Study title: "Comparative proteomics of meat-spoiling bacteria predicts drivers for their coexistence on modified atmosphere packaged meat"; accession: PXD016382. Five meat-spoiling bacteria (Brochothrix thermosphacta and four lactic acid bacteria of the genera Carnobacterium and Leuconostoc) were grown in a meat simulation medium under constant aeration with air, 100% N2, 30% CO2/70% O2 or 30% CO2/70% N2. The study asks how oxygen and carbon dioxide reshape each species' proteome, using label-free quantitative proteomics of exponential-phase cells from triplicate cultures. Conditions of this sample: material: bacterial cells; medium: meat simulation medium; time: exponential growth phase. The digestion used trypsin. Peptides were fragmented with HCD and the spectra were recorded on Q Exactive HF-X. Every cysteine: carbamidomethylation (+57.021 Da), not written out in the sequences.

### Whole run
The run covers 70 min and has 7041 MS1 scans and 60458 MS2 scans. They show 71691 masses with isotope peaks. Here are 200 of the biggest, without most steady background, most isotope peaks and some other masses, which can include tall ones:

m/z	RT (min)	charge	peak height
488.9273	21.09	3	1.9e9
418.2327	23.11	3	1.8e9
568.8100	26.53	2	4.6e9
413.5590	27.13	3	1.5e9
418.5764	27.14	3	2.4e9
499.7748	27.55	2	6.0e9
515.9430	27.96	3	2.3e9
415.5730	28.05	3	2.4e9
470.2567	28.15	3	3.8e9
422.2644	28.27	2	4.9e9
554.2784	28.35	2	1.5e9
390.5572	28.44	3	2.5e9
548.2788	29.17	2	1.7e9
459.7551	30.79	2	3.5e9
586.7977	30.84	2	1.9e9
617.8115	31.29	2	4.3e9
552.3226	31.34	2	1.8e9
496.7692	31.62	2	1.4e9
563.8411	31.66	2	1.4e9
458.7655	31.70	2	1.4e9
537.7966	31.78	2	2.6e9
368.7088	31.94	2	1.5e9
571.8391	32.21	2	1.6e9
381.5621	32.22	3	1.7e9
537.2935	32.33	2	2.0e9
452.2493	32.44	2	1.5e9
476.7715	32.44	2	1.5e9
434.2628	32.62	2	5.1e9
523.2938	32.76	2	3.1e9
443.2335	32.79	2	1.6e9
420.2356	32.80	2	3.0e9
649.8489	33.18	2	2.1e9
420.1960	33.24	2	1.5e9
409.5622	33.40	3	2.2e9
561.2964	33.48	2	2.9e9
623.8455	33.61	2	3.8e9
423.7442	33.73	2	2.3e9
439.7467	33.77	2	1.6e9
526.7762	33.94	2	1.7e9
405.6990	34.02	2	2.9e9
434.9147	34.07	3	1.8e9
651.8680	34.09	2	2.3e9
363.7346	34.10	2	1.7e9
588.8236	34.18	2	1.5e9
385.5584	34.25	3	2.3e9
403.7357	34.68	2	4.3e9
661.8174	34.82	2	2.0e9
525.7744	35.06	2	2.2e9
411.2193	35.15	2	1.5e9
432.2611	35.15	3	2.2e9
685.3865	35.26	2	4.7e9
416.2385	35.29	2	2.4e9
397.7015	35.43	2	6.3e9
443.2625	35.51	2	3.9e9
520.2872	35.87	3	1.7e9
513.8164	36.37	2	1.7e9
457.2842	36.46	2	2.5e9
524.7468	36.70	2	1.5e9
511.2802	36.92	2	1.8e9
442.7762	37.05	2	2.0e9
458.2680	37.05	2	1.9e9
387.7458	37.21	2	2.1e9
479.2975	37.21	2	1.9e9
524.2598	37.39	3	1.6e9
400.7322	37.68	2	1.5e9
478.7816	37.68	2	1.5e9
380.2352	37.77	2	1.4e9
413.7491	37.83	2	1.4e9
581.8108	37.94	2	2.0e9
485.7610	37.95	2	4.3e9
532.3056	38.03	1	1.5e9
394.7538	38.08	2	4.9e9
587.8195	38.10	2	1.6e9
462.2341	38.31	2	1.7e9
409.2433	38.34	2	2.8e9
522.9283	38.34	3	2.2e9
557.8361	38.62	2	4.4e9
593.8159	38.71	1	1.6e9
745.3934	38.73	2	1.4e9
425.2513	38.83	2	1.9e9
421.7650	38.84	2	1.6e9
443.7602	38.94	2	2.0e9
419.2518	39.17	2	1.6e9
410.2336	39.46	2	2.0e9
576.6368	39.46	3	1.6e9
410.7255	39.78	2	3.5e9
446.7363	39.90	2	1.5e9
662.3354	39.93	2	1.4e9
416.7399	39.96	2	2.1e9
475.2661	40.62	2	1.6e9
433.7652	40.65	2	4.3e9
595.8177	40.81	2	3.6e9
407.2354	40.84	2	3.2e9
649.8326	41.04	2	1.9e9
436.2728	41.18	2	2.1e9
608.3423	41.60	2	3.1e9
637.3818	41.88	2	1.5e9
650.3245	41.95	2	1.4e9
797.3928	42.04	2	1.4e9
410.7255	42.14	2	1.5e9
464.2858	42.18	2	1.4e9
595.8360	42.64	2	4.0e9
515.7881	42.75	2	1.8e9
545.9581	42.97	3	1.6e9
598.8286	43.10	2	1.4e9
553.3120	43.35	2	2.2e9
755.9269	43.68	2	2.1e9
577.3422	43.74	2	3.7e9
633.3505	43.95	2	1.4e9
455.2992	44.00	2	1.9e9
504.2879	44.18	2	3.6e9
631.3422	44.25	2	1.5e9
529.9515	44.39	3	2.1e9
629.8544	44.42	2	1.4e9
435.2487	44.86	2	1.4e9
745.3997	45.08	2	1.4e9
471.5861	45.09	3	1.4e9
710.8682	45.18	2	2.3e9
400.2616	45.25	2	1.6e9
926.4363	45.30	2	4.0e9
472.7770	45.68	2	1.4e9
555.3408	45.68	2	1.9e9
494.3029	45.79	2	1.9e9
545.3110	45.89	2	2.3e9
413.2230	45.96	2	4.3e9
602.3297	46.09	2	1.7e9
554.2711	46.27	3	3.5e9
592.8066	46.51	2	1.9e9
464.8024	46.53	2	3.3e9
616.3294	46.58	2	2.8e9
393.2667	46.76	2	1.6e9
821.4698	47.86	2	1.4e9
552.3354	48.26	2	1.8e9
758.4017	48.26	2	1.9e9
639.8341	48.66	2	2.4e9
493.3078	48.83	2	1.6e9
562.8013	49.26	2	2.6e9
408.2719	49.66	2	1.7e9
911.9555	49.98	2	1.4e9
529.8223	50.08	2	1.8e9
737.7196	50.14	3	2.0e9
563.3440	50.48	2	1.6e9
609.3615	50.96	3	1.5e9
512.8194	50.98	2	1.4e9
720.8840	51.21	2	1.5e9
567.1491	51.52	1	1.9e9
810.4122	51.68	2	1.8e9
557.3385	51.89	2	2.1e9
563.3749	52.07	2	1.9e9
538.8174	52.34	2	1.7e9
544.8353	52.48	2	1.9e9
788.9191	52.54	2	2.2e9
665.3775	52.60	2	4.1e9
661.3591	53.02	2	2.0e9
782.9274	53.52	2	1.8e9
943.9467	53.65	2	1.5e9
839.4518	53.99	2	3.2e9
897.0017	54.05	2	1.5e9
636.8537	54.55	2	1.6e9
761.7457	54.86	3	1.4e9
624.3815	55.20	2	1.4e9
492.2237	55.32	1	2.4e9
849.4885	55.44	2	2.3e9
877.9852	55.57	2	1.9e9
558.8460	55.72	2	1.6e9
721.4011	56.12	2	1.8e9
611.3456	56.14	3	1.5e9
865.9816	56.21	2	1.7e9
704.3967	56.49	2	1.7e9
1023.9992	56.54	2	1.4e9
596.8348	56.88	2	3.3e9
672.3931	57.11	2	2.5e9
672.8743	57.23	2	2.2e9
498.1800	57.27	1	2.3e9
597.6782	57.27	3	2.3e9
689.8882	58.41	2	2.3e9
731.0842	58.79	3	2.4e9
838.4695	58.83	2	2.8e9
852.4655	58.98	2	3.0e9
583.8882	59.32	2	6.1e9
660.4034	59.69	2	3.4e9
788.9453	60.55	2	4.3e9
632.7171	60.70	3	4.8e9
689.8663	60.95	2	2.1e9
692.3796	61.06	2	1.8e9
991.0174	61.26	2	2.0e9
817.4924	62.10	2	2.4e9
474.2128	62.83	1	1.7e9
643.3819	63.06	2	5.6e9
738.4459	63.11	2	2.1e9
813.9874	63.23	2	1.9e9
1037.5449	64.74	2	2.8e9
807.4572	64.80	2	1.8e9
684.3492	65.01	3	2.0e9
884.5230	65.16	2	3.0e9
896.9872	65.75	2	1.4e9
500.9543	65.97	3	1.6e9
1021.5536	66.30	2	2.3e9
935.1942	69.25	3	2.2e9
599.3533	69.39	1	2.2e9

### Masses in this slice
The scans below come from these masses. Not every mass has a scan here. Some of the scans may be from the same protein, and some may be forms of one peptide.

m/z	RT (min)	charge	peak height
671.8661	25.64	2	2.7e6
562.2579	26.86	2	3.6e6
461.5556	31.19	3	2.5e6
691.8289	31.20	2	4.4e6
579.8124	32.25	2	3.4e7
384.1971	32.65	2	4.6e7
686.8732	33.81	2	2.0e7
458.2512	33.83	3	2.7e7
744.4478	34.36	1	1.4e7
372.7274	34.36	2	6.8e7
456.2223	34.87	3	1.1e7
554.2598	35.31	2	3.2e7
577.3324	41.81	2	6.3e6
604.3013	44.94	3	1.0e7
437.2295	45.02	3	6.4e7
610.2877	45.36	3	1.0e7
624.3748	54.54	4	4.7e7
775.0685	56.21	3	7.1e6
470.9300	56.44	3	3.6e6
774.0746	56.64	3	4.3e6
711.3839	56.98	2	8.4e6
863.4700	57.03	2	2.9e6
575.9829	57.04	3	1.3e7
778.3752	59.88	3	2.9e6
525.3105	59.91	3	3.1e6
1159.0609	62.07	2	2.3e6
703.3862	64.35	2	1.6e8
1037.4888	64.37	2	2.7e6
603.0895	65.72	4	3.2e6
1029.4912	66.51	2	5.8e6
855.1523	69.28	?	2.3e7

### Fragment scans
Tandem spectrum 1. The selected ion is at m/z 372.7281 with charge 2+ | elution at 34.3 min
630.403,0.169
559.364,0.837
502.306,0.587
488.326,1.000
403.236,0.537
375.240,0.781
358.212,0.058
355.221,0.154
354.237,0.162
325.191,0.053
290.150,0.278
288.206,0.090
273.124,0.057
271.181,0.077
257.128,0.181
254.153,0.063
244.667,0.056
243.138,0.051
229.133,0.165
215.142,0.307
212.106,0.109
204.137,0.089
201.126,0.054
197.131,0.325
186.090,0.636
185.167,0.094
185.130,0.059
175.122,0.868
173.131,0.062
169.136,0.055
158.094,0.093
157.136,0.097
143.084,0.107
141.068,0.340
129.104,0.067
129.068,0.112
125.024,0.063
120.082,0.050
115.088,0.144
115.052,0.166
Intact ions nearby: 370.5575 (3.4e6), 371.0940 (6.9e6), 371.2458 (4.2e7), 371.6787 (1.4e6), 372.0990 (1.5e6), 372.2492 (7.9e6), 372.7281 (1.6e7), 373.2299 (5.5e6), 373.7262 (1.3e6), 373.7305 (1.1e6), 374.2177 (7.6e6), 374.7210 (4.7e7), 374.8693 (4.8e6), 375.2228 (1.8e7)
Candidate peptides:
  GGAALSIR, 0.99
From: Signal recognition particle protein (ffh, A0A1D2K7G6)
Identified fragments: y(4) at 488.326, y(1) at 175.122, y(5) at 559.364, y(3) at 375.240, b(3) at 186.090, b(4) at 257.128, y(6) at 630.403, b(2) at 115.052, a(4) at 229.133, AA-CO internal at 115.088, GA internal at 129.068, AA internal at 143.084, AL-CO internal at 157.136, a(3) at 158.094, y(2) at 288.206, y(2)-NH3 at 271.181, LS-CO internal at 173.131, AL internal at 185.130, y(3)-NH3 at 358.212, y(4)^2+ at 244.667, LS internal at 201.126

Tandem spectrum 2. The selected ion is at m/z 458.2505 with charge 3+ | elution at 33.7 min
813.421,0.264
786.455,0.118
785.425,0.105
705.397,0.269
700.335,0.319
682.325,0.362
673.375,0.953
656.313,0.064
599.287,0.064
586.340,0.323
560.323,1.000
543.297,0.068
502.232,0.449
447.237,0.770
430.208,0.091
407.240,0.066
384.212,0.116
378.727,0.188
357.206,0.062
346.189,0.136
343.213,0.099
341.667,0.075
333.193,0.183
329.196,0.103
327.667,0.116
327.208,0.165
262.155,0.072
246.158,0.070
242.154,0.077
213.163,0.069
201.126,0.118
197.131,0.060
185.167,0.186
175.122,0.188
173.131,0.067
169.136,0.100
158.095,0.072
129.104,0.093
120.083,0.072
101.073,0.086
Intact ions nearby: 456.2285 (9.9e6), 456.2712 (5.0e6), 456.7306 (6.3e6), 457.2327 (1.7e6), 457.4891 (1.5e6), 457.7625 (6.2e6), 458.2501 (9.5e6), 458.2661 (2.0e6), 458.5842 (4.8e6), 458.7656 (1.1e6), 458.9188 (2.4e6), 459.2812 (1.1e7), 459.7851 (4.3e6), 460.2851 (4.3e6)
Candidate peptides:
  ERTDPTLLNASR, 0.99
From: Signal recognition particle protein (ffh, A0A1D2K7G6)
Identified fragments: y(5) at 560.323, y(4) at 447.237, b(4) at 502.232, b(6)-H2O at 682.325, b(6) at 700.335, b(7) at 813.421, y(7)-H2O^2+ at 378.727, y(1) at 175.122, y(3) at 333.193, a(7) at 785.425, y(4)-NH3 at 430.208, b(6)-H2O^2+ at 341.667, y(1)-NH3 at 158.095, y(2) at 262.155, y(5)-NH3 at 543.297, b(5) at 599.287
Looks chimeric with: GAISGSLGPR [z=2] - b(3) at 242.154, y(3) at 329.196, y(6) at 586.340, y(7) at 673.375, y(8) at 786.455

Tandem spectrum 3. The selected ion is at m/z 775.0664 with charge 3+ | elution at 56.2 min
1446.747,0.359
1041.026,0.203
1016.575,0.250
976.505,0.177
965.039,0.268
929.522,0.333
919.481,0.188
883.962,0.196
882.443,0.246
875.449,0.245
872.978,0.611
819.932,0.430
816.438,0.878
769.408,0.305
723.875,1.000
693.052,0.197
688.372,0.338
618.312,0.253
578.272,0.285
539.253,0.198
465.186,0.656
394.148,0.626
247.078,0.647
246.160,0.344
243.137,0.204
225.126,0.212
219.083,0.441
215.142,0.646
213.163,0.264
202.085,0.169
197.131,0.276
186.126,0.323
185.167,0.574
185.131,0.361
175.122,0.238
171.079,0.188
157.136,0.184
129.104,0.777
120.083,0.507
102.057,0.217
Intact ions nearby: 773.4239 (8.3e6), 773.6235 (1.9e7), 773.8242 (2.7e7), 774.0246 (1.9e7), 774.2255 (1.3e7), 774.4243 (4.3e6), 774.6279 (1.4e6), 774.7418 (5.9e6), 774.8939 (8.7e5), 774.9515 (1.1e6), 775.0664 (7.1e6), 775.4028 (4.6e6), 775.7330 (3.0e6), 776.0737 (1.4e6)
Candidate peptides:
  ELENAQTAIDDLKDAYSGTLR, 0.90
From: LysR family transcriptional regulator (CNY62_04970, A0A1D2LNS2)
Identified fragments: a(2) at 215.142, y(15)^2+ at 819.932, y(3)-H2O^2+ at 186.126, y(14)^2+ at 769.408, y(8) at 882.443, y(16)-NH3^2+ at 875.449, y(1) at 175.122, a(1) at 102.057, b(2)-H2O at 225.126, b(2) at 243.137, y(19)^2+ at 1041.026, b(5)-H2O at 539.253, y(16)^2+ at 883.962, y(17)^2+ at 919.481, y(18)^2+ at 976.505

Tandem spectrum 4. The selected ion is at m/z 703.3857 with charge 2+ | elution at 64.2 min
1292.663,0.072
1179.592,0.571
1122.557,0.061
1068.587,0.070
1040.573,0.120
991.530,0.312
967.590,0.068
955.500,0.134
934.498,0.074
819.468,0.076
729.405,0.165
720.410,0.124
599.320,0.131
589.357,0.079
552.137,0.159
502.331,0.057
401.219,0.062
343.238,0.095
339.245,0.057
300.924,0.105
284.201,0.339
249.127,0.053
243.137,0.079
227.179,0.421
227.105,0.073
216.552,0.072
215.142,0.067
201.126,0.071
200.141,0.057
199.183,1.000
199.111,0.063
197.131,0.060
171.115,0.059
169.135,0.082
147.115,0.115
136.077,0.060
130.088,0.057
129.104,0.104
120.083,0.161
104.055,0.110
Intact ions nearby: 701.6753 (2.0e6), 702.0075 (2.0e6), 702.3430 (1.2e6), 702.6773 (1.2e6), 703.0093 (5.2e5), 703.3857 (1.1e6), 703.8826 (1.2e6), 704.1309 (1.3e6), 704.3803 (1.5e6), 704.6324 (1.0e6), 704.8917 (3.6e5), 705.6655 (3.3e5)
Candidate peptides:
  ILGMGDVMSLIEK, 0.99
From: Signal recognition particle protein (ffh, A0A1D2K7G6)
Identified fragments: a(2) at 199.183, y(11) at 1179.592, b(2) at 227.179, b(3) at 284.201, y(9) at 991.530, y(6) at 720.410, y(1) at 147.115, imm. M at 104.055, y(1)-H2O at 129.104, IE internal at 243.137, y(5) at 589.357, y(7) at 819.468, y(8) at 934.498, y(12) at 1292.663, SL internal at 201.126, IE-CO internal at 215.142, y(10) at 1122.557, LG internal at 171.115, y(1)-NH3 at 130.088, y(4) at 502.331
Looks chimeric with: KINELMPEIIEFSDLGDFIHQPVK [z=4] - y(3) at 343.238, b(6) at 729.405, b(8) at 955.500, y(9) at 1040.573, b(9) at 1068.587

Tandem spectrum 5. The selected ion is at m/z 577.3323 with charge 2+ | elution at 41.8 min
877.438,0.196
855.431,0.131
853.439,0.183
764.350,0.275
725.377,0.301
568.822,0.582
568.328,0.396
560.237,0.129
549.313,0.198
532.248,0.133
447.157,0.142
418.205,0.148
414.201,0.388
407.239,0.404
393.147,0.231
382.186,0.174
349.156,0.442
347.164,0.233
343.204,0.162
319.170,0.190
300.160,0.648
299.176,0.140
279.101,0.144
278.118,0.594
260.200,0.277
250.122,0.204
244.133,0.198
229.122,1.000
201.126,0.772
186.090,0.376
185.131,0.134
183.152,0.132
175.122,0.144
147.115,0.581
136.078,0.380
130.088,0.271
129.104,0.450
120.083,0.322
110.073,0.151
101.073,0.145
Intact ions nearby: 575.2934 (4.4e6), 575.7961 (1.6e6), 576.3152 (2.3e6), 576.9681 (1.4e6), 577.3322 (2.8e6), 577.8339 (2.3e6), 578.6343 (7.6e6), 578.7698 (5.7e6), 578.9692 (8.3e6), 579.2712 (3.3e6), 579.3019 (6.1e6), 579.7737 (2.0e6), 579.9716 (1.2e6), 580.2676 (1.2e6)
Candidate peptides:
  QMAHIEAIIK, 0.60
From: Signal recognition particle protein (ffh, A0A1D2K7G6), if the peptide is right
Identified fragments: y(1) at 147.115, prec-H2O^2+ at 568.328, y(2) at 260.200, b(7)-NH3 at 764.350, y(1)-NH3 at 130.088, b(8)-NH3 at 877.438, b(7)-H2O^2+ at 382.186, imm. H at 110.073, a(1) at 101.073

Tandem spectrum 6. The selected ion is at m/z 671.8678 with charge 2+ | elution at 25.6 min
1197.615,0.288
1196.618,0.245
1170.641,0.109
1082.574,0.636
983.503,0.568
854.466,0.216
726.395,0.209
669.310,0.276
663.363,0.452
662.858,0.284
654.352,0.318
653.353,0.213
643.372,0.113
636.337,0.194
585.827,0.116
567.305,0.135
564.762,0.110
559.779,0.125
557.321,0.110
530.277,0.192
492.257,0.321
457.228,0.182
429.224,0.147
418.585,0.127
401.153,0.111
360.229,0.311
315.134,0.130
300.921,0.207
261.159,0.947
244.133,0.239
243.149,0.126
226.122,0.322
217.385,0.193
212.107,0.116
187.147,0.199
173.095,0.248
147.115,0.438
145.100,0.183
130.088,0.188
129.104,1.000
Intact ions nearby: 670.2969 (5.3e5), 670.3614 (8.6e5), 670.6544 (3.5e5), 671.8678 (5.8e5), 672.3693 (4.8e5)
Candidate peptides:
  ATGSGRPVQEVNK, 0.99
From: Signal recognition particle protein (ffh, A0A1D2K7G6)
Identified fragments: y(1)-H2O at 129.104, y(2) at 261.159, b(11) at 1082.574, b(10) at 983.503, prec-NH3^2+ at 663.363, y(1) at 147.115, b(10)^2+ at 492.257, y(3) at 360.229, b(12) iso1 at 1197.615, prec-H2O^2+ at 662.858, b(2) at 173.095, b(12) at 1196.618, y(2)-NH3 at 244.133, b(9) at 854.466, b(8) at 726.395, b(6) at 530.277, y(1)-NH3 at 130.088, a(2) at 145.100, y(2)-H2O at 243.149, b(3)-H2O at 212.107, y(11)^2+ at 585.827, y(11) at 1170.641

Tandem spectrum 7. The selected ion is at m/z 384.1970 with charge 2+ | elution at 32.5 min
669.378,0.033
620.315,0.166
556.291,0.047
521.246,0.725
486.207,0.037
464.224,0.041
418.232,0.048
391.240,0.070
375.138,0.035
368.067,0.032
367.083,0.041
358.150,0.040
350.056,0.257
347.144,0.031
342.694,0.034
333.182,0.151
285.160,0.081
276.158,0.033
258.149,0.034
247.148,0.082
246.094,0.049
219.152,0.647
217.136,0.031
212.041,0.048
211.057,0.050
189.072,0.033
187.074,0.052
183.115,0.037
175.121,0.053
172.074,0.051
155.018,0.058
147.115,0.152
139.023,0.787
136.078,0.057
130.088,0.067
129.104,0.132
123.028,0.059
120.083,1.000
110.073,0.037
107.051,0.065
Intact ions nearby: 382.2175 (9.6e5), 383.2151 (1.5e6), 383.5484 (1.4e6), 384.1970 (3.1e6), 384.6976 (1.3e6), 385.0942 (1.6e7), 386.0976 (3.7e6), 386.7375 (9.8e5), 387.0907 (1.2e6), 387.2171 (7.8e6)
Candidate peptides:
  FVGMGEK, 0.99
From: Signal recognition particle protein (ffh, A0A1D2K7G6)
Identified fragments: imm. F at 120.083, y(5) at 521.246, a(2) at 219.152, y(6) at 620.315, y(1) at 147.115, y(3) at 333.182, y(1)-H2O at 129.104, b(2) at 247.148, y(1)-NH3 at 130.088, GE internal at 187.074, GMG internal at 246.094, y(4) at 464.224, GMGE internal at 375.138, y(2)-H2O at 258.149, GM internal at 189.072, y(2) at 276.158

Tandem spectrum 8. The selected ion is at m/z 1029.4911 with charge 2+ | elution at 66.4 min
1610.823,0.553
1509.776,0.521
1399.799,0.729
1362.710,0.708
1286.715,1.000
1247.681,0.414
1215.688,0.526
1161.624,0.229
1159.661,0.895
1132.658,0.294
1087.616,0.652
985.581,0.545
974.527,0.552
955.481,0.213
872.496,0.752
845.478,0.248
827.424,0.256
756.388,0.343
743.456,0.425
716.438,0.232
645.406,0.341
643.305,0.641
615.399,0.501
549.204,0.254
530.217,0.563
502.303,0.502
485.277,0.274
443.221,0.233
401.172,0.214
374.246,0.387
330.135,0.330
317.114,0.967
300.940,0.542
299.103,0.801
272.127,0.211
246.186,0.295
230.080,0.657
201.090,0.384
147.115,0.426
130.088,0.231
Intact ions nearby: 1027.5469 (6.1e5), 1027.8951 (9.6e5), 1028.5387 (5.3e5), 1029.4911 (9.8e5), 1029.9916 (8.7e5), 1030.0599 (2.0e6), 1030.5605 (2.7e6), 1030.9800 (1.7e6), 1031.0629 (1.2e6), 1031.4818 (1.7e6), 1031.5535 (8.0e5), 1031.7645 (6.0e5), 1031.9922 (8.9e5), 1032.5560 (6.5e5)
Candidate peptides:
  DNSMTFDDFLEQLQQVK, 0.99
From: Signal recognition particle protein (ffh, A0A1D2K7G6)
Identified fragments: b(3) at 317.114, b(3)-H2O at 299.103, y(7) at 872.496, y(11) at 1362.710, b(2) at 230.080, y(13) at 1610.823, y(8) at 985.581, y(12) at 1509.776, y(4) at 502.303, y(5) at 615.399, y(1) at 147.115, y(6) at 743.456, y(10) at 1247.681, y(3) at 374.246, y(2) at 246.186, y(9) at 1132.658, y(4)-NH3 at 485.277, b(5) at 549.204, y(1)-NH3 at 130.088

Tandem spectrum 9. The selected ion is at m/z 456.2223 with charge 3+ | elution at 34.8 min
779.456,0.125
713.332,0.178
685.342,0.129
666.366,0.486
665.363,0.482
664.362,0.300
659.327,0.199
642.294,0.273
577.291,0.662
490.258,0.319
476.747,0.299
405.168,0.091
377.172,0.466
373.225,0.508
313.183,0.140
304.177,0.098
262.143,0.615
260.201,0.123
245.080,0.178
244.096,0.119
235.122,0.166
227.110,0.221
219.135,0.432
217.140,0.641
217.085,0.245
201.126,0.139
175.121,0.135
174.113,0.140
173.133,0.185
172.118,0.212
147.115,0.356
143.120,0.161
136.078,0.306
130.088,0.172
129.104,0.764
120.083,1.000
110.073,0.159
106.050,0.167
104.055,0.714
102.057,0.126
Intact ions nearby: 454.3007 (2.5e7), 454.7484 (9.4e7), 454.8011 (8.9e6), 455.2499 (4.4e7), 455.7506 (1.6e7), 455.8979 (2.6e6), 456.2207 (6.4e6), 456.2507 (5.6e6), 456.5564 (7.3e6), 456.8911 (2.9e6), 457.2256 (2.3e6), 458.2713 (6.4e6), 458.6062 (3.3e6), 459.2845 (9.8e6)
Candidate peptides:
  MKGVENMSIDDK, 0.99
From: Signal recognition particle protein (ffh, A0A1D2K7G6)
Identified fragments: y(1)-H2O at 129.104, imm. M at 104.055, y(5) at 577.291, y(2) at 262.143, y(3) at 377.172, y(1) at 147.115, y(4) at 490.258, b(6)-NH3 at 642.294, b(6) at 659.327, y(1)-NH3 at 130.088, imm. E at 102.057

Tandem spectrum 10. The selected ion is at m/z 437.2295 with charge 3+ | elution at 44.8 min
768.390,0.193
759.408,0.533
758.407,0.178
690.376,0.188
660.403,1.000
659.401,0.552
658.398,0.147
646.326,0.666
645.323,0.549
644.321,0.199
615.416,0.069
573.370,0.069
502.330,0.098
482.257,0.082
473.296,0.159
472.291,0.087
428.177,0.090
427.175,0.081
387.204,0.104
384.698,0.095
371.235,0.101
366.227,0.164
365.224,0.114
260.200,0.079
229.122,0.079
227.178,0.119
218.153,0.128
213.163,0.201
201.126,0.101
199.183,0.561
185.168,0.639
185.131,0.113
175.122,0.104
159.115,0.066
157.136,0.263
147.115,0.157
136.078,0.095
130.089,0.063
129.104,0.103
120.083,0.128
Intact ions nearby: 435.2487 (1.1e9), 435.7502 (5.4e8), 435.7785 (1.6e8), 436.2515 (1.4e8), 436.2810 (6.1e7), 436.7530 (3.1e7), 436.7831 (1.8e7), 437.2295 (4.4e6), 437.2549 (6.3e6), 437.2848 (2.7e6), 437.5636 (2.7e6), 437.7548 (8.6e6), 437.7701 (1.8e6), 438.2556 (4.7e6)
Candidate peptides:
  LDALEPFHPDR, 0.90
From: Signal recognition particle protein (ffh, A0A1D2K7G6)
Identified fragments: y(6) at 768.390, imm. F at 120.083, y(1) at 175.122, y(3) at 387.204, a(2) at 201.126, y(6)^2+ at 384.698, b(2) at 229.122

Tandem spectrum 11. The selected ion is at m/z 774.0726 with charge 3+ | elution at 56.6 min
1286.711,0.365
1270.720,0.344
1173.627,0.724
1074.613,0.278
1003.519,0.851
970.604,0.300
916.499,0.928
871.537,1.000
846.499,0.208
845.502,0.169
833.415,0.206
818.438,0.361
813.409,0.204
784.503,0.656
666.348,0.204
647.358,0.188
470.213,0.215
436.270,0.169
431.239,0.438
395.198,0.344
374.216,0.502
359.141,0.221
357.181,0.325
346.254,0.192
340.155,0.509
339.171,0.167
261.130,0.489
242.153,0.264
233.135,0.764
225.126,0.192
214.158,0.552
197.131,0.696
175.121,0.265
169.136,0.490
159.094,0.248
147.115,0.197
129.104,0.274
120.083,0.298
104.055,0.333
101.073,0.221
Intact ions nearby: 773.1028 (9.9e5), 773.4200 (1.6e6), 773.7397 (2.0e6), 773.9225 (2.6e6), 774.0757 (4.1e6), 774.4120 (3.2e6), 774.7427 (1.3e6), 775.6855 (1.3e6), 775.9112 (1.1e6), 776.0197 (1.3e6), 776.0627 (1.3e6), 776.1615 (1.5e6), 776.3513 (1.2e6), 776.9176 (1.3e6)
Candidate peptides:
  QLDMPVFSMGDQVSPVEIAKK at M+1, 0.90
From: Signal recognition particle protein (ffh, A0A1D2K7G6)
Identified fragments: y(8) at 871.537, y(17)^2+ at 916.499, PV internal at 197.131, y(7) at 784.503, a(2) at 214.158, b(3)-NH3 at 340.155, PV-CO internal at 169.136, y(15)^2+ at 818.438, y(12) at 1270.720, imm. M at 104.055, b(3) at 357.181, y(9) at 970.604, imm. F at 120.083, y(1)-H2O at 129.104, b(2) at 242.153, a(1) at 101.073, b(4)-H2O at 470.213, b(7)-H2O at 813.409, y(1) at 147.115, y(3) at 346.254, b(2)-NH3 at 225.126, y(8)^2+ at 436.270, b(3)-H2O at 339.171

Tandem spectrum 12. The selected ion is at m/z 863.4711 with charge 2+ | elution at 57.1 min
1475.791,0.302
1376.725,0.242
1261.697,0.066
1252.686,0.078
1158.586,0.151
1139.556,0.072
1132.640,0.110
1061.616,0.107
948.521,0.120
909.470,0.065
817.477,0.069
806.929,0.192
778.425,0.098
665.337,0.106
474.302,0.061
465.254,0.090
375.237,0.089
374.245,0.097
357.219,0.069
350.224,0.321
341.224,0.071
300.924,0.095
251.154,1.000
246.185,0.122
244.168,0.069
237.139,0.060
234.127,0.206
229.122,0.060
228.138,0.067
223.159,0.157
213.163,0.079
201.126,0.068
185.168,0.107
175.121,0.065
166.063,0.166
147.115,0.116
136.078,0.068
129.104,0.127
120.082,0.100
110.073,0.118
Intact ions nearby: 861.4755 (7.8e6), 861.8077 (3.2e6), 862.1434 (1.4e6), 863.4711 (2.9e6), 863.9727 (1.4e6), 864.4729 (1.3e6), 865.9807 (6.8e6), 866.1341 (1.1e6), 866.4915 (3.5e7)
Candidate peptides:
  LHVDEALMTELVEVK, 0.99
From: Signal recognition particle protein (ffh, A0A1D2K7G6)
Identified fragments: b(2) at 251.154, b(3) at 350.224, y(13) at 1475.791, y(12) at 1376.725, y(14)^2+ at 806.929, a(2) at 223.159, y(1)-H2O at 129.104, y(2) at 246.185, y(8) at 948.521, imm. H at 110.073, y(1) at 147.115, y(10) at 1132.640, y(9) at 1061.616, LV-CO internal at 185.168, b(6) at 665.337, b(7) at 778.425, b(4) at 465.254, LV internal at 213.163, b(10) at 1139.556, y(7) at 817.477, y(3)-H2O at 357.219, VE-CO internal at 201.126, y(11) at 1261.697, b(8) at 909.470, y(4) at 474.302, HV internal at 237.139, VE internal at 229.122

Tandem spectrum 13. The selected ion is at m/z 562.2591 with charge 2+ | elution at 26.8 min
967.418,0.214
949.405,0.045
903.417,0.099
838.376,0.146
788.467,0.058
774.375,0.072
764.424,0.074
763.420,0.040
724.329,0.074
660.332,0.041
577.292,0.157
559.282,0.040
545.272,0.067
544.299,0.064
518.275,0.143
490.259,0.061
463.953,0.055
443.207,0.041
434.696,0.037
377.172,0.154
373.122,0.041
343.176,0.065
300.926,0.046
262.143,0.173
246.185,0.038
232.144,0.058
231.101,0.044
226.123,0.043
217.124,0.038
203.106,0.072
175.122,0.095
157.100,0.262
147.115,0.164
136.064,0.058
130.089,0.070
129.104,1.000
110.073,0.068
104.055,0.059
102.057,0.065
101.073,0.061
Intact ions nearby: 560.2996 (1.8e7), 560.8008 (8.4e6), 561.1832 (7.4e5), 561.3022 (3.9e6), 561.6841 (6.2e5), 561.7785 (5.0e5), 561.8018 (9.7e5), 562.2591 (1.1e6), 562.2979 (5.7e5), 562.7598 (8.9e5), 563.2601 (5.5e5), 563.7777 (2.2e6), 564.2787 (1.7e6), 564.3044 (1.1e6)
Compared with scan 9, the neutral mass is about 243.14 Da lighter. The peaks in common include that scan's y(1), y(2), y(3), y(4) and y(5).
Candidate peptides:
  GVENM[+15.9949]SIDDK, 0.99
From: Signal recognition particle protein (ffh, A0A1D2K7G6)
Identified fragments: a(2) at 129.104, b(2) at 157.100, y(8) at 967.418, y(2) at 262.143, y(1) at 147.115, y(5) at 577.292, y(3) at 377.172, y(7) at 838.376, y(8)-CH4SO at 903.417, y(6) at 724.329, y(7)-CH4SO at 774.375, y(1)-NH3 at 130.089, imm. E at 102.057, y(4) at 490.259, imm. M at 104.055, y(8)-H2O at 949.405, y(6)-CH4SO at 660.332, y(5)-H2O at 559.282

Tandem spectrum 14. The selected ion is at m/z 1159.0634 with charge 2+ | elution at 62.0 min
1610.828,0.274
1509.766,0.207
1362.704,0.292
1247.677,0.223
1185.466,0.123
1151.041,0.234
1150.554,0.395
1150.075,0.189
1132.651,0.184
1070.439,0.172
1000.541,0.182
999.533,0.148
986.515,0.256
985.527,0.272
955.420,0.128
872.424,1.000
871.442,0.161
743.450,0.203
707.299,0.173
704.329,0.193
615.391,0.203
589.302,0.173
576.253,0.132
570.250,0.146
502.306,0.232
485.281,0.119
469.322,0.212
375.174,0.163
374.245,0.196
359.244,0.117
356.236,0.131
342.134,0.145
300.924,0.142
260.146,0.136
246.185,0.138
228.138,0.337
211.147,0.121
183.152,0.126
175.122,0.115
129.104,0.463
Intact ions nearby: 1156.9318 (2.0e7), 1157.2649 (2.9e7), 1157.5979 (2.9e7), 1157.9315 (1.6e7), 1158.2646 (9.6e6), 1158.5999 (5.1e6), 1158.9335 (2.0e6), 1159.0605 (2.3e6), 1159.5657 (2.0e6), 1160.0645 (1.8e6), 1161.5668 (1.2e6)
Relative to scan 8, this peptide measures about 259.14 Da heavier. Shared peaks include that scan's y(4), y(5), y(6), y(9), y(10), y(11), y(12) and y(13). Moved by the same mass: that scan's b(3) to 576.253 (b(5) here).
Candidate peptides:
  MKDNSMTFDDFLEQLQQVK, 0.99
From: Signal recognition particle protein (ffh, A0A1D2K7G6)
Identified fragments: y(1)-H2O at 129.104, prec-NH3^2+ at 1150.554, QV internal at 228.138, y(11) at 1362.704, y(13) at 1610.828, y(4) at 502.306, y(10) at 1247.677, y(12) at 1509.766, y(5) at 615.391, y(6) at 743.450, y(3) at 374.245, y(9) at 1132.651, b(6) at 707.299, b(9) at 1070.439, b(3) at 375.174, y(14)^2+ at 871.442, y(2) at 246.185, b(2) at 260.146, b(5) at 576.253, y(3)-H2O at 356.236, b(8) at 955.420, b(10) at 1185.466, y(4)-NH3 at 485.281

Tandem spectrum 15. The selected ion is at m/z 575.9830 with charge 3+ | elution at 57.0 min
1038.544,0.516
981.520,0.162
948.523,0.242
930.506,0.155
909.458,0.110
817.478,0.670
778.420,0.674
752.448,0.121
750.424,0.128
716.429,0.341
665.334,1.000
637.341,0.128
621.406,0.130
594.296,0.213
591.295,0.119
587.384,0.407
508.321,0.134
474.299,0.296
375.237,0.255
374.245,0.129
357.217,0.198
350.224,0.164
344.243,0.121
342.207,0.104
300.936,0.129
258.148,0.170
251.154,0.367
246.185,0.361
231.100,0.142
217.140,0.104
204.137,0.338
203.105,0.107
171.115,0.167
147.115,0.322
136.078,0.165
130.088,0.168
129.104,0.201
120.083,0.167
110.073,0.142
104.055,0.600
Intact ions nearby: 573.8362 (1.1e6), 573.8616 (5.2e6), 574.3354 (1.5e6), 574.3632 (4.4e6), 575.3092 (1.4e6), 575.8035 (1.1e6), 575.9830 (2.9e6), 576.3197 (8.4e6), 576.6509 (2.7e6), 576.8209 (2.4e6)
The same neutral mass as scan 12, at another charge and at about the same time. Recurring here: that scan's b(6), b(7), b(8), y(1), y(2), y(4), y(7) and y(8).
Candidate peptides:
  LHVDEALMTELVEVK, 0.99
From: Signal recognition particle protein (ffh, A0A1D2K7G6)
Identified fragments: b(6) at 665.334, b(7) at 778.420, y(7) at 817.478, imm. M at 104.055, y(5) at 587.384, b(2) at 251.154, y(2) at 246.185, y(6) at 716.429, y(1) at 147.115, y(4) at 474.299, y(8) at 948.523, b(5) at 594.296, y(1)-H2O at 129.104, y(3)-H2O at 357.217, y(1)-NH3 at 130.088, b(3) at 350.224, y(8)-H2O at 930.506, TE internal at 231.100, imm. H at 110.073, a(6) at 637.341, a(7) at 750.424, b(8) at 909.458, TE-CO internal at 203.105, ELV internal at 342.207
Looks chimeric with: IGNDMLTFLK [z=2] - b(2) at 171.115, y(4) at 508.321, y(5) at 621.406, y(6) at 752.448, y(8) at 981.520, y(9) at 1038.544

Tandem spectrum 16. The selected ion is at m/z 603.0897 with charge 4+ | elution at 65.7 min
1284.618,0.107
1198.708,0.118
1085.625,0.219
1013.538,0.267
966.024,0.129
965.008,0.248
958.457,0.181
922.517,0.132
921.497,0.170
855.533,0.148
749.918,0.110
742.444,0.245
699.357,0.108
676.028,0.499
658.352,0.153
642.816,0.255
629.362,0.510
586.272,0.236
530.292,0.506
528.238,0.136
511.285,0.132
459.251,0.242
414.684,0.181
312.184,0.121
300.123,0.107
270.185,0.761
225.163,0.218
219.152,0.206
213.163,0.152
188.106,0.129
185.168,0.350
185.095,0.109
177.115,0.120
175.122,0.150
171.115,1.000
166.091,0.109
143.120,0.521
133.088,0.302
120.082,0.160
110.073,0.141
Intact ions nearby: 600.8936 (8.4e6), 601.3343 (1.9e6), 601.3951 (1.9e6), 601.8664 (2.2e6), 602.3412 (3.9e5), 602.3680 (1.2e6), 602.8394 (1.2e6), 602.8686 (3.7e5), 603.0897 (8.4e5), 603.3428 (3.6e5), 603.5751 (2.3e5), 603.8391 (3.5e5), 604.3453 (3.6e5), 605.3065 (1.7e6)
Candidate peptides:
  VAVLPSDLDYHLTELLVAFHR at M+1, 0.99
From: LysR family transcriptional regulator (CNY62_04970, A0A1D2LNS2)
Identified fragments: b(2) at 171.115, b(3) at 270.185, a(2) at 143.120, y(5) at 629.362, y(4) at 530.292, y(17)^3+ at 676.028, VL-CO internal at 185.168, y(17)^2+ at 1013.538, y(16)^2+ at 965.008, y(6) at 742.444, y(3) at 459.251, y(9) at 1085.625, y(15)^2+ at 921.497, imm. F at 120.082, VL internal at 213.163, y(1) at 175.122, y(7) at 855.533, imm. H at 110.073, PSDLD internal at 528.238, y(2) at 312.184, y(10) at 1198.708, y(12)^2+ at 749.918, PS internal at 185.095, PSD internal at 300.123

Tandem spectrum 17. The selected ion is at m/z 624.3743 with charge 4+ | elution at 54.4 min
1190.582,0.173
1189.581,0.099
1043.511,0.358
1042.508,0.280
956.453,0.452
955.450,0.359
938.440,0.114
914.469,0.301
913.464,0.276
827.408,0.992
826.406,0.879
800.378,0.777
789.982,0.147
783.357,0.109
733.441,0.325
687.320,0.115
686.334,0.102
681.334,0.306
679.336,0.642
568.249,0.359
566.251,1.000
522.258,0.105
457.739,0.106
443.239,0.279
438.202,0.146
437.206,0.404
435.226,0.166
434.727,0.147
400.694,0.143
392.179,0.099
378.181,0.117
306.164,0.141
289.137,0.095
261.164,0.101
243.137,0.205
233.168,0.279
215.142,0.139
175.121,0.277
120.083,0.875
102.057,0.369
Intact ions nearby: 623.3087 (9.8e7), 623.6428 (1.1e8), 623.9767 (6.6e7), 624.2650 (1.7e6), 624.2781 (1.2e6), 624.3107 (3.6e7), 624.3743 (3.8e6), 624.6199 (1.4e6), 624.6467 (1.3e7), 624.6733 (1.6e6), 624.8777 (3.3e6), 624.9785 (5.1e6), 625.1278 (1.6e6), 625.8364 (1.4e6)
Candidate peptides:
  KPLLVAADVYRPAAIQQLETLGK, 0.60
From: Signal recognition particle protein (ffh, A0A1D2K7G6), if the peptide is right
Identified fragments: b(14)^2+ at 733.441, b(15)^2+ at 789.982

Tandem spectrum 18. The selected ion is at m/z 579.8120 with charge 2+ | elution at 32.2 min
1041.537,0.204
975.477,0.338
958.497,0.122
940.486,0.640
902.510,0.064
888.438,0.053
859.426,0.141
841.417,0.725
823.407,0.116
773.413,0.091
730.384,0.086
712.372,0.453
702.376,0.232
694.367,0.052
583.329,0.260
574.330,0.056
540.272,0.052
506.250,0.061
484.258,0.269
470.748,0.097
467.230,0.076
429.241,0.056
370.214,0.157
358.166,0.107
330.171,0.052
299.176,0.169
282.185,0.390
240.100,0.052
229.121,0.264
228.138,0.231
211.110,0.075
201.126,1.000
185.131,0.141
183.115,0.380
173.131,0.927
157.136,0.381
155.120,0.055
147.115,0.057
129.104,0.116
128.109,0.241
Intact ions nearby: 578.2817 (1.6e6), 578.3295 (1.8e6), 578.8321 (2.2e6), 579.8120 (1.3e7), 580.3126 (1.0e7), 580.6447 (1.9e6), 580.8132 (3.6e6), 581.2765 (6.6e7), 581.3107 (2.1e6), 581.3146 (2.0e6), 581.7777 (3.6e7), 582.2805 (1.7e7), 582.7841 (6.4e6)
Candidate peptides: no reliable match

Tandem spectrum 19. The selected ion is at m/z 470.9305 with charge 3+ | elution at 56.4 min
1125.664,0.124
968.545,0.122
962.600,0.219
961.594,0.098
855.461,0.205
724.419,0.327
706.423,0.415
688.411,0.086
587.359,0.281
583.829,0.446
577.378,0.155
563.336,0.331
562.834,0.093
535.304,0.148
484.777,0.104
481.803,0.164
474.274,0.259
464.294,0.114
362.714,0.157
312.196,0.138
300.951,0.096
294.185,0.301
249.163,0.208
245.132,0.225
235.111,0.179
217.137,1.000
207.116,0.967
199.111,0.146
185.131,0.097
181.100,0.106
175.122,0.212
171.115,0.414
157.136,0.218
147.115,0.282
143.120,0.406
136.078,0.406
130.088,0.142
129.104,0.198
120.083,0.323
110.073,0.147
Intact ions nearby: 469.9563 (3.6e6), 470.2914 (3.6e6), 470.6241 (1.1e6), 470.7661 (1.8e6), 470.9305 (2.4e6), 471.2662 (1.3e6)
Candidate peptides:
  PFPTLMHLALDR, 0.90
Identified fragments: a(2) at 217.137, y(10)^2+ at 583.829, y(6) at 724.419, imm. F at 120.083, y(5)^2+ at 294.185, y(5) at 587.359, y(4) at 474.274, b(2) at 245.132, y(1) at 175.122, y(7) at 855.461, y(6)^2+ at 362.714, y(9)^2+ at 535.304, imm. H at 110.073, PTL internal at 312.196, y(8) at 968.545, y(8)^2+ at 484.777

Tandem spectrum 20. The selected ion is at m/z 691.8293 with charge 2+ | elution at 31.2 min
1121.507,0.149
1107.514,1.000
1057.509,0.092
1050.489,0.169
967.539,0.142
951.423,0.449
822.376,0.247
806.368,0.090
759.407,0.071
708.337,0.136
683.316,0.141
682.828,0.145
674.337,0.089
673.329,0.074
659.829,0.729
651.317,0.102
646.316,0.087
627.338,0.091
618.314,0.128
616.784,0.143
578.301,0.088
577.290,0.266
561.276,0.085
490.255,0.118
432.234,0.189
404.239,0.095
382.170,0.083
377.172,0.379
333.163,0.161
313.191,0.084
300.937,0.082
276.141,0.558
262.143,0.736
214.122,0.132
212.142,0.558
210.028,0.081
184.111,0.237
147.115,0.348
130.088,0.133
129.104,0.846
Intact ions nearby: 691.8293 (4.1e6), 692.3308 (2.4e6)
Relative to scan 9, this peptide measures about 16.00 Da heavier. Recurring here: that scan's y(1), y(2), y(3), y(4) and y(5).
Candidate peptides:
  M[+15.9949]KGVENMSIDDK, 0.99
From: Signal recognition particle protein (ffh, A0A1D2K7G6)
Identified fragments: y(10) at 1107.514, y(1)-H2O at 129.104, y(2) at 262.143, prec-CH4SO^2+ at 659.829, b(2) at 276.141, b(2)-CH4SO at 212.142, y(8) at 951.423, y(3) at 377.172, y(1) at 147.115, y(5) at 577.290, y(7) at 822.376, b(4) at 432.234, y(9) at 1050.489, b(3) at 333.163, b(10) at 1121.507, prec-H2O^2+ at 682.828, prec-NH3^2+ at 683.316, y(6) at 708.337, y(1)-NH3 at 130.088, y(11)^2+ at 618.314, y(4) at 490.255, a(4) at 404.239, b(10)-CH4SO at 1057.509, b(7) at 806.368, b(5) at 561.276

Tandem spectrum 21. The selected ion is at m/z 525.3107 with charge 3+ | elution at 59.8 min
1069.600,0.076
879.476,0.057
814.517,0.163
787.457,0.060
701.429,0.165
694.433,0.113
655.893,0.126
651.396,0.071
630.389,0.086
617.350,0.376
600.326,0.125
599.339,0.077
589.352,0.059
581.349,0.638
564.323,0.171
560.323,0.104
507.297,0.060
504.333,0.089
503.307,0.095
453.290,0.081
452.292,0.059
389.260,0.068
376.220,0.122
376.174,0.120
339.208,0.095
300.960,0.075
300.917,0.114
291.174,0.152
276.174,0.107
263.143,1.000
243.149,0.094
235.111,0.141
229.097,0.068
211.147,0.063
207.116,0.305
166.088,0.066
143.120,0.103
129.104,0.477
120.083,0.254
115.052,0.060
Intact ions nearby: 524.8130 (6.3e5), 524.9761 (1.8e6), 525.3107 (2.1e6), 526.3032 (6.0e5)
Candidate peptides:
  KNPLAGLGGNFKLPF at M+1, 0.99
From: Signal recognition particle protein (ffh, A0A1D2K7G6)
Identified fragments: y(2) at 263.143, b(6) at 581.349, y(12)^2+ at 617.350, imm. F at 120.083, b(6)-NH3 at 564.323, b(6)^2+ at 291.174, b(13)^2+ at 655.893, y(3) at 376.220, b(7) at 694.433, FK internal at 276.174, b(7)-NH3^2+ at 339.208, NFKL internal at 503.307, b(2) at 243.149, y(4) at 504.333, b(4) at 453.290, b(12)^2+ at 599.339, b(11) at 1069.600, y(5) at 651.396, FKL internal at 389.260, GGN internal at 229.097, y(1) at 166.088, PL internal at 211.147, GG internal at 115.052, b(5)-NH3 at 507.297, PLAGL internal at 452.292, y(8) at 879.476

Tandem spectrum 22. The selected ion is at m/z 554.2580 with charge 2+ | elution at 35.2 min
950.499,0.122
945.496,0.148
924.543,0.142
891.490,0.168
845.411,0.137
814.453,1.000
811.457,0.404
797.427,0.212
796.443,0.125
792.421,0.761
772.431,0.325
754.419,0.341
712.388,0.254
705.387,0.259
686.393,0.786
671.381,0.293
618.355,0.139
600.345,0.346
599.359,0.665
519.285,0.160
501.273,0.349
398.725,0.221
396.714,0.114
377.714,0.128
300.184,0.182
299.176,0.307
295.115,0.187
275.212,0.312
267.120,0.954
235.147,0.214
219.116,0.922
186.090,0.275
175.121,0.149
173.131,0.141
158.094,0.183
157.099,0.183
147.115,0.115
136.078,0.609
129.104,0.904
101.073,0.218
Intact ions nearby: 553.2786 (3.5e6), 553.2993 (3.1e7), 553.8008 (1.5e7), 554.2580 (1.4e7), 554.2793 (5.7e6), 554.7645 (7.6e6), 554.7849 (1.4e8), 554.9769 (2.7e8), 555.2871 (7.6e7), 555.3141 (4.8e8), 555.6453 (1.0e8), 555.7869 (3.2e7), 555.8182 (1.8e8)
Candidate peptides:
  GVENMSIDDK, 0.60
From: Signal recognition particle protein (ffh, A0A1D2K7G6), if the peptide is right
Identified fragments: a(2) at 129.104, b(2) at 157.099, y(1) at 147.115

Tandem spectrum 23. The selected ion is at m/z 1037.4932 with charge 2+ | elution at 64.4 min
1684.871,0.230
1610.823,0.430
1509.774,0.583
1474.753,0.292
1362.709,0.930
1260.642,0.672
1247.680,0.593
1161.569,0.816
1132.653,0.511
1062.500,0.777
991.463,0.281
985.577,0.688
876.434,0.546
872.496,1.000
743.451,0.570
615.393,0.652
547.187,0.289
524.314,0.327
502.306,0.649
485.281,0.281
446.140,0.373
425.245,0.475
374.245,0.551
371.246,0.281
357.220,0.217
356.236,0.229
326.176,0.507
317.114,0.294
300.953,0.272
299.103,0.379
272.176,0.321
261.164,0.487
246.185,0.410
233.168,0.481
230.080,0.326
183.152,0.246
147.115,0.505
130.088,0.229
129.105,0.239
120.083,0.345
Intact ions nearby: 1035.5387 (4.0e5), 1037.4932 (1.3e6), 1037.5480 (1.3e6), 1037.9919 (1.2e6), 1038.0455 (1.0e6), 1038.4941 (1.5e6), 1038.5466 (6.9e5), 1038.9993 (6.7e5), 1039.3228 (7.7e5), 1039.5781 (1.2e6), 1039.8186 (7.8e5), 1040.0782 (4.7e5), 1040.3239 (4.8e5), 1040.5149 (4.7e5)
Relative to scan 8, the neutral mass is about 16.00 Da heavier. Shared peaks include scan 8's y(6), y(7), y(8), y(9), y(10), y(11), y(12) and y(13).
Candidate peptides:
  DNSM[+15.9949]TFDDFLEQLQQVK, 0.99
From: Signal recognition particle protein (ffh, A0A1D2K7G6)
Identified fragments: y(7) at 872.496, y(11) at 1362.709, y(8) at 985.577, y(5) at 615.393, y(4) at 502.306, y(10) at 1247.680, y(12) at 1509.774, y(6) at 743.451, y(3) at 374.245, y(9) at 1132.653, y(1) at 147.115, y(13) at 1610.823, y(2) at 246.185, b(3)-H2O at 299.103, b(4)-H2O at 446.140, imm. F at 120.083, b(2) at 230.080, b(3) at 317.114, b(5)-H2O at 547.187, y(4)-NH3 at 485.281, y(1)-H2O at 129.105, y(3)-H2O at 356.236, y(1)-NH3 at 130.088, y(3)-NH3 at 357.220
Looks chimeric with: FLEPIDVVVADGFGEDVPR [z=2] - b(2) at 261.164, y(2) at 272.176, y(3) at 371.246, y(8) at 876.434, y(9) at 991.463, y(10) at 1062.500, y(11) at 1161.569, y(12) at 1260.642, y(16) at 1684.871

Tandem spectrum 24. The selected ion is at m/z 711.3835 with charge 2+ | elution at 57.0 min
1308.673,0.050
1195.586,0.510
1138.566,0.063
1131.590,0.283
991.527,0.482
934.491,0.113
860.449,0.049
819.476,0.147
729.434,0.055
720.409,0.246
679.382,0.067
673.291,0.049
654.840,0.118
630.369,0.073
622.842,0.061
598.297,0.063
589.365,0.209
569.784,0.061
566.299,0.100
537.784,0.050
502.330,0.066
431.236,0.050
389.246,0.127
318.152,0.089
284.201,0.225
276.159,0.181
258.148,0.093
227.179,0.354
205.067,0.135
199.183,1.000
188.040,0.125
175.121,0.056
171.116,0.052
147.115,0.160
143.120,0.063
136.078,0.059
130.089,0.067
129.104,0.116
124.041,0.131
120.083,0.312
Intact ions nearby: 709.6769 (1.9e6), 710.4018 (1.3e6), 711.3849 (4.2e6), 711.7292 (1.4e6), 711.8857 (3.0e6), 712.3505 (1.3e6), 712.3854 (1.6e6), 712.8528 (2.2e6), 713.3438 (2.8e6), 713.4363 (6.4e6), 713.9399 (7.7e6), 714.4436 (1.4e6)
Compared with scan 4, this peptide measures about 16.00 Da heavier. Shared peaks include scan 4's b(2), b(3), y(1), y(4), y(5), y(6), y(7) and y(9). Shifted by that mass: that scan's y(10) to 1138.566, y(11) to 1195.586, y(12) to 1308.673.
Candidate peptides:
  ILGM[+15.9949]GDVMSLIEK, 0.99
From: Signal recognition particle protein (ffh, A0A1D2K7G6)
Identified fragments: a(2) at 199.183, y(11) at 1195.586, y(9) at 991.527, b(2) at 227.179, y(11)-CH4SO at 1131.590, y(6) at 720.409, b(3) at 284.201, y(5) at 589.365, y(2) at 276.159, y(1) at 147.115, y(7) at 819.476, GM[+15.9949] internal at 205.067, y(3) at 389.246, y(12)^2+ at 654.840, y(1)-H2O at 129.104, y(11)-CH4SO^2+ at 566.299, y(2)-H2O at 258.148, LGM[+15.9949] internal at 318.152, prec-CH4SO^2+ at 679.382, y(1)-NH3 at 130.089, y(4) at 502.330, LG-CO internal at 143.120, y(11)^2+ at 598.297, y(10) at 1138.566, y(12)-CH4SO^2+ at 622.842, y(10)^2+ at 569.784, LG internal at 171.116, y(12) at 1308.673, b(4) at 431.236, y(10)-CH4SO^2+ at 537.784

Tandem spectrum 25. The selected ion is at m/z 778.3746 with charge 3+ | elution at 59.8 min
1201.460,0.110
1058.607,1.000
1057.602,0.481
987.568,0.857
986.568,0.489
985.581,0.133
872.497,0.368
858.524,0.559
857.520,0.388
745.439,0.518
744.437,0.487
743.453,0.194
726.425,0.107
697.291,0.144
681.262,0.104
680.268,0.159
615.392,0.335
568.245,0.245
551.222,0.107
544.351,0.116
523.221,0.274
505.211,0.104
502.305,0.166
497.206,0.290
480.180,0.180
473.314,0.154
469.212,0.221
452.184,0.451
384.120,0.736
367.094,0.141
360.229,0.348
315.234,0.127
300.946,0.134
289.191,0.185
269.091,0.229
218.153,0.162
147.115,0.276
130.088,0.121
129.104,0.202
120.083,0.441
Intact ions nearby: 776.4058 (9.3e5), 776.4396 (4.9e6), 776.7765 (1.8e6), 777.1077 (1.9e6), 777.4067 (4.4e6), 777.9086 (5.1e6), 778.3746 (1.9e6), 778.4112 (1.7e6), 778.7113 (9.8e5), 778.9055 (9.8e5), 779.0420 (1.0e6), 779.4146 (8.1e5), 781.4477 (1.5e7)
Compared with scan 14, this peptide measures about 15.99 Da heavier. Recurring here: that scan's y(4), y(5) and y(6). Shifted by that mass: that scan's b(10) to 1201.460.
Candidate peptides:
  M[+15.9949]KDNSMTFDDFLEQLQQVK, 0.50
  MKDNSM[+15.9949]TFDDFLEQLQQVK, 0.40
From: Signal recognition particle protein (ffh, A0A1D2K7G6)
Identified fragments for the leading candidate: imm. F at 120.083, y(7) at 872.497, y(5) at 615.392, y(1) at 147.115, y(1)-H2O at 129.104, y(6) at 743.453, y(4) at 502.305, y(8) at 985.581, y(1)-NH3 at 130.088, b(10) at 1201.460, y(6)-NH3 at 726.425, b(4) at 505.211

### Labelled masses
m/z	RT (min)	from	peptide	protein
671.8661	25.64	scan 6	ATGSGRPVQEVNK	ffh
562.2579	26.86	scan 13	GVENM[+15.9949]SIDDK	ffh
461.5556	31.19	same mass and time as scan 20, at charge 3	M[+15.9949]KGVENMSIDDK	ffh
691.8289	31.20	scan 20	M[+15.9949]KGVENMSIDDK	ffh
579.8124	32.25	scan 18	unassigned	-
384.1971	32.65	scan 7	FVGMGEK	ffh
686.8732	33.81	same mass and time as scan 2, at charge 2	ERTDPTLLNASR	ffh
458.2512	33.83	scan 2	ERTDPTLLNASR	ffh
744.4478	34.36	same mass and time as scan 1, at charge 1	GGAALSIR	ffh
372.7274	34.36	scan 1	GGAALSIR	ffh
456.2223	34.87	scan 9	MKGVENMSIDDK	ffh
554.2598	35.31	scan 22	GVENMSIDDK (uncertain)	ffh, if the peptide is right
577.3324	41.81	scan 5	QMAHIEAIIK (uncertain)	ffh, if the peptide is right
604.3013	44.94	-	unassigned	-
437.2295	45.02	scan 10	LDALEPFHPDR	ffh
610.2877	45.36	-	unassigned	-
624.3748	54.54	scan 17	KPLLVAADVYRPAAIQQLETLGK (uncertain)	ffh, if the peptide is right
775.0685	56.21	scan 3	ELENAQTAIDDLKDAYSGTLR	LysR family transcriptional regulator (A0A1D2LNS2)
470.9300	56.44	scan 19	PFPTLMHLALDR	-
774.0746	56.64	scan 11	QLDMPVFSMGDQVSPVEIAKK at M+1	ffh
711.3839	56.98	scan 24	ILGM[+15.9949]GDVMSLIEK	ffh
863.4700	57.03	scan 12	LHVDEALMTELVEVK	ffh
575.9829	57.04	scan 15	LHVDEALMTELVEVK	ffh
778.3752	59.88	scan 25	M[+15.9949]KDNSMTFDDFLEQLQQVK (site uncertain)	ffh
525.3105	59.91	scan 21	KNPLAGLGGNFKLPF at M+1	ffh
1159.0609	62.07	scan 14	MKDNSMTFDDFLEQLQQVK	ffh
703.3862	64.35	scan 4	ILGMGDVMSLIEK	ffh
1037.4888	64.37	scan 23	DNSM[+15.9949]TFDDFLEQLQQVK	ffh
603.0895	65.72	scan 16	VAVLPSDLDYHLTELLVAFHR at M+1	LysR family transcriptional regulator (A0A1D2LNS2)
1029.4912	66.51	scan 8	DNSMTFDDFLEQLQQVK	ffh
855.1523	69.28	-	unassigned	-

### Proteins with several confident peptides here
- Scans 1, 2, 4, 6, 7, 8, 9, 10, 11, 12, 13, 14, 15, 20, 21, 23, 24 and 25: 13 peptides of Signal recognition particle protein (ffh, A0A1D2K7G6). These scans cover residues 155-175, 196-210, 257-264, 273-290, 295-307, 324-342, 360-371, 387-398, 403-415 and 440-454 of its 454 residues. Scans 5, 17 and 22 may belong here too.
- Scans 3 and 16: 2 peptides of LysR family transcriptional regulator (CNY62_04970, A0A1D2LNS2). These scans cover residues 74-115 of its 292 residues.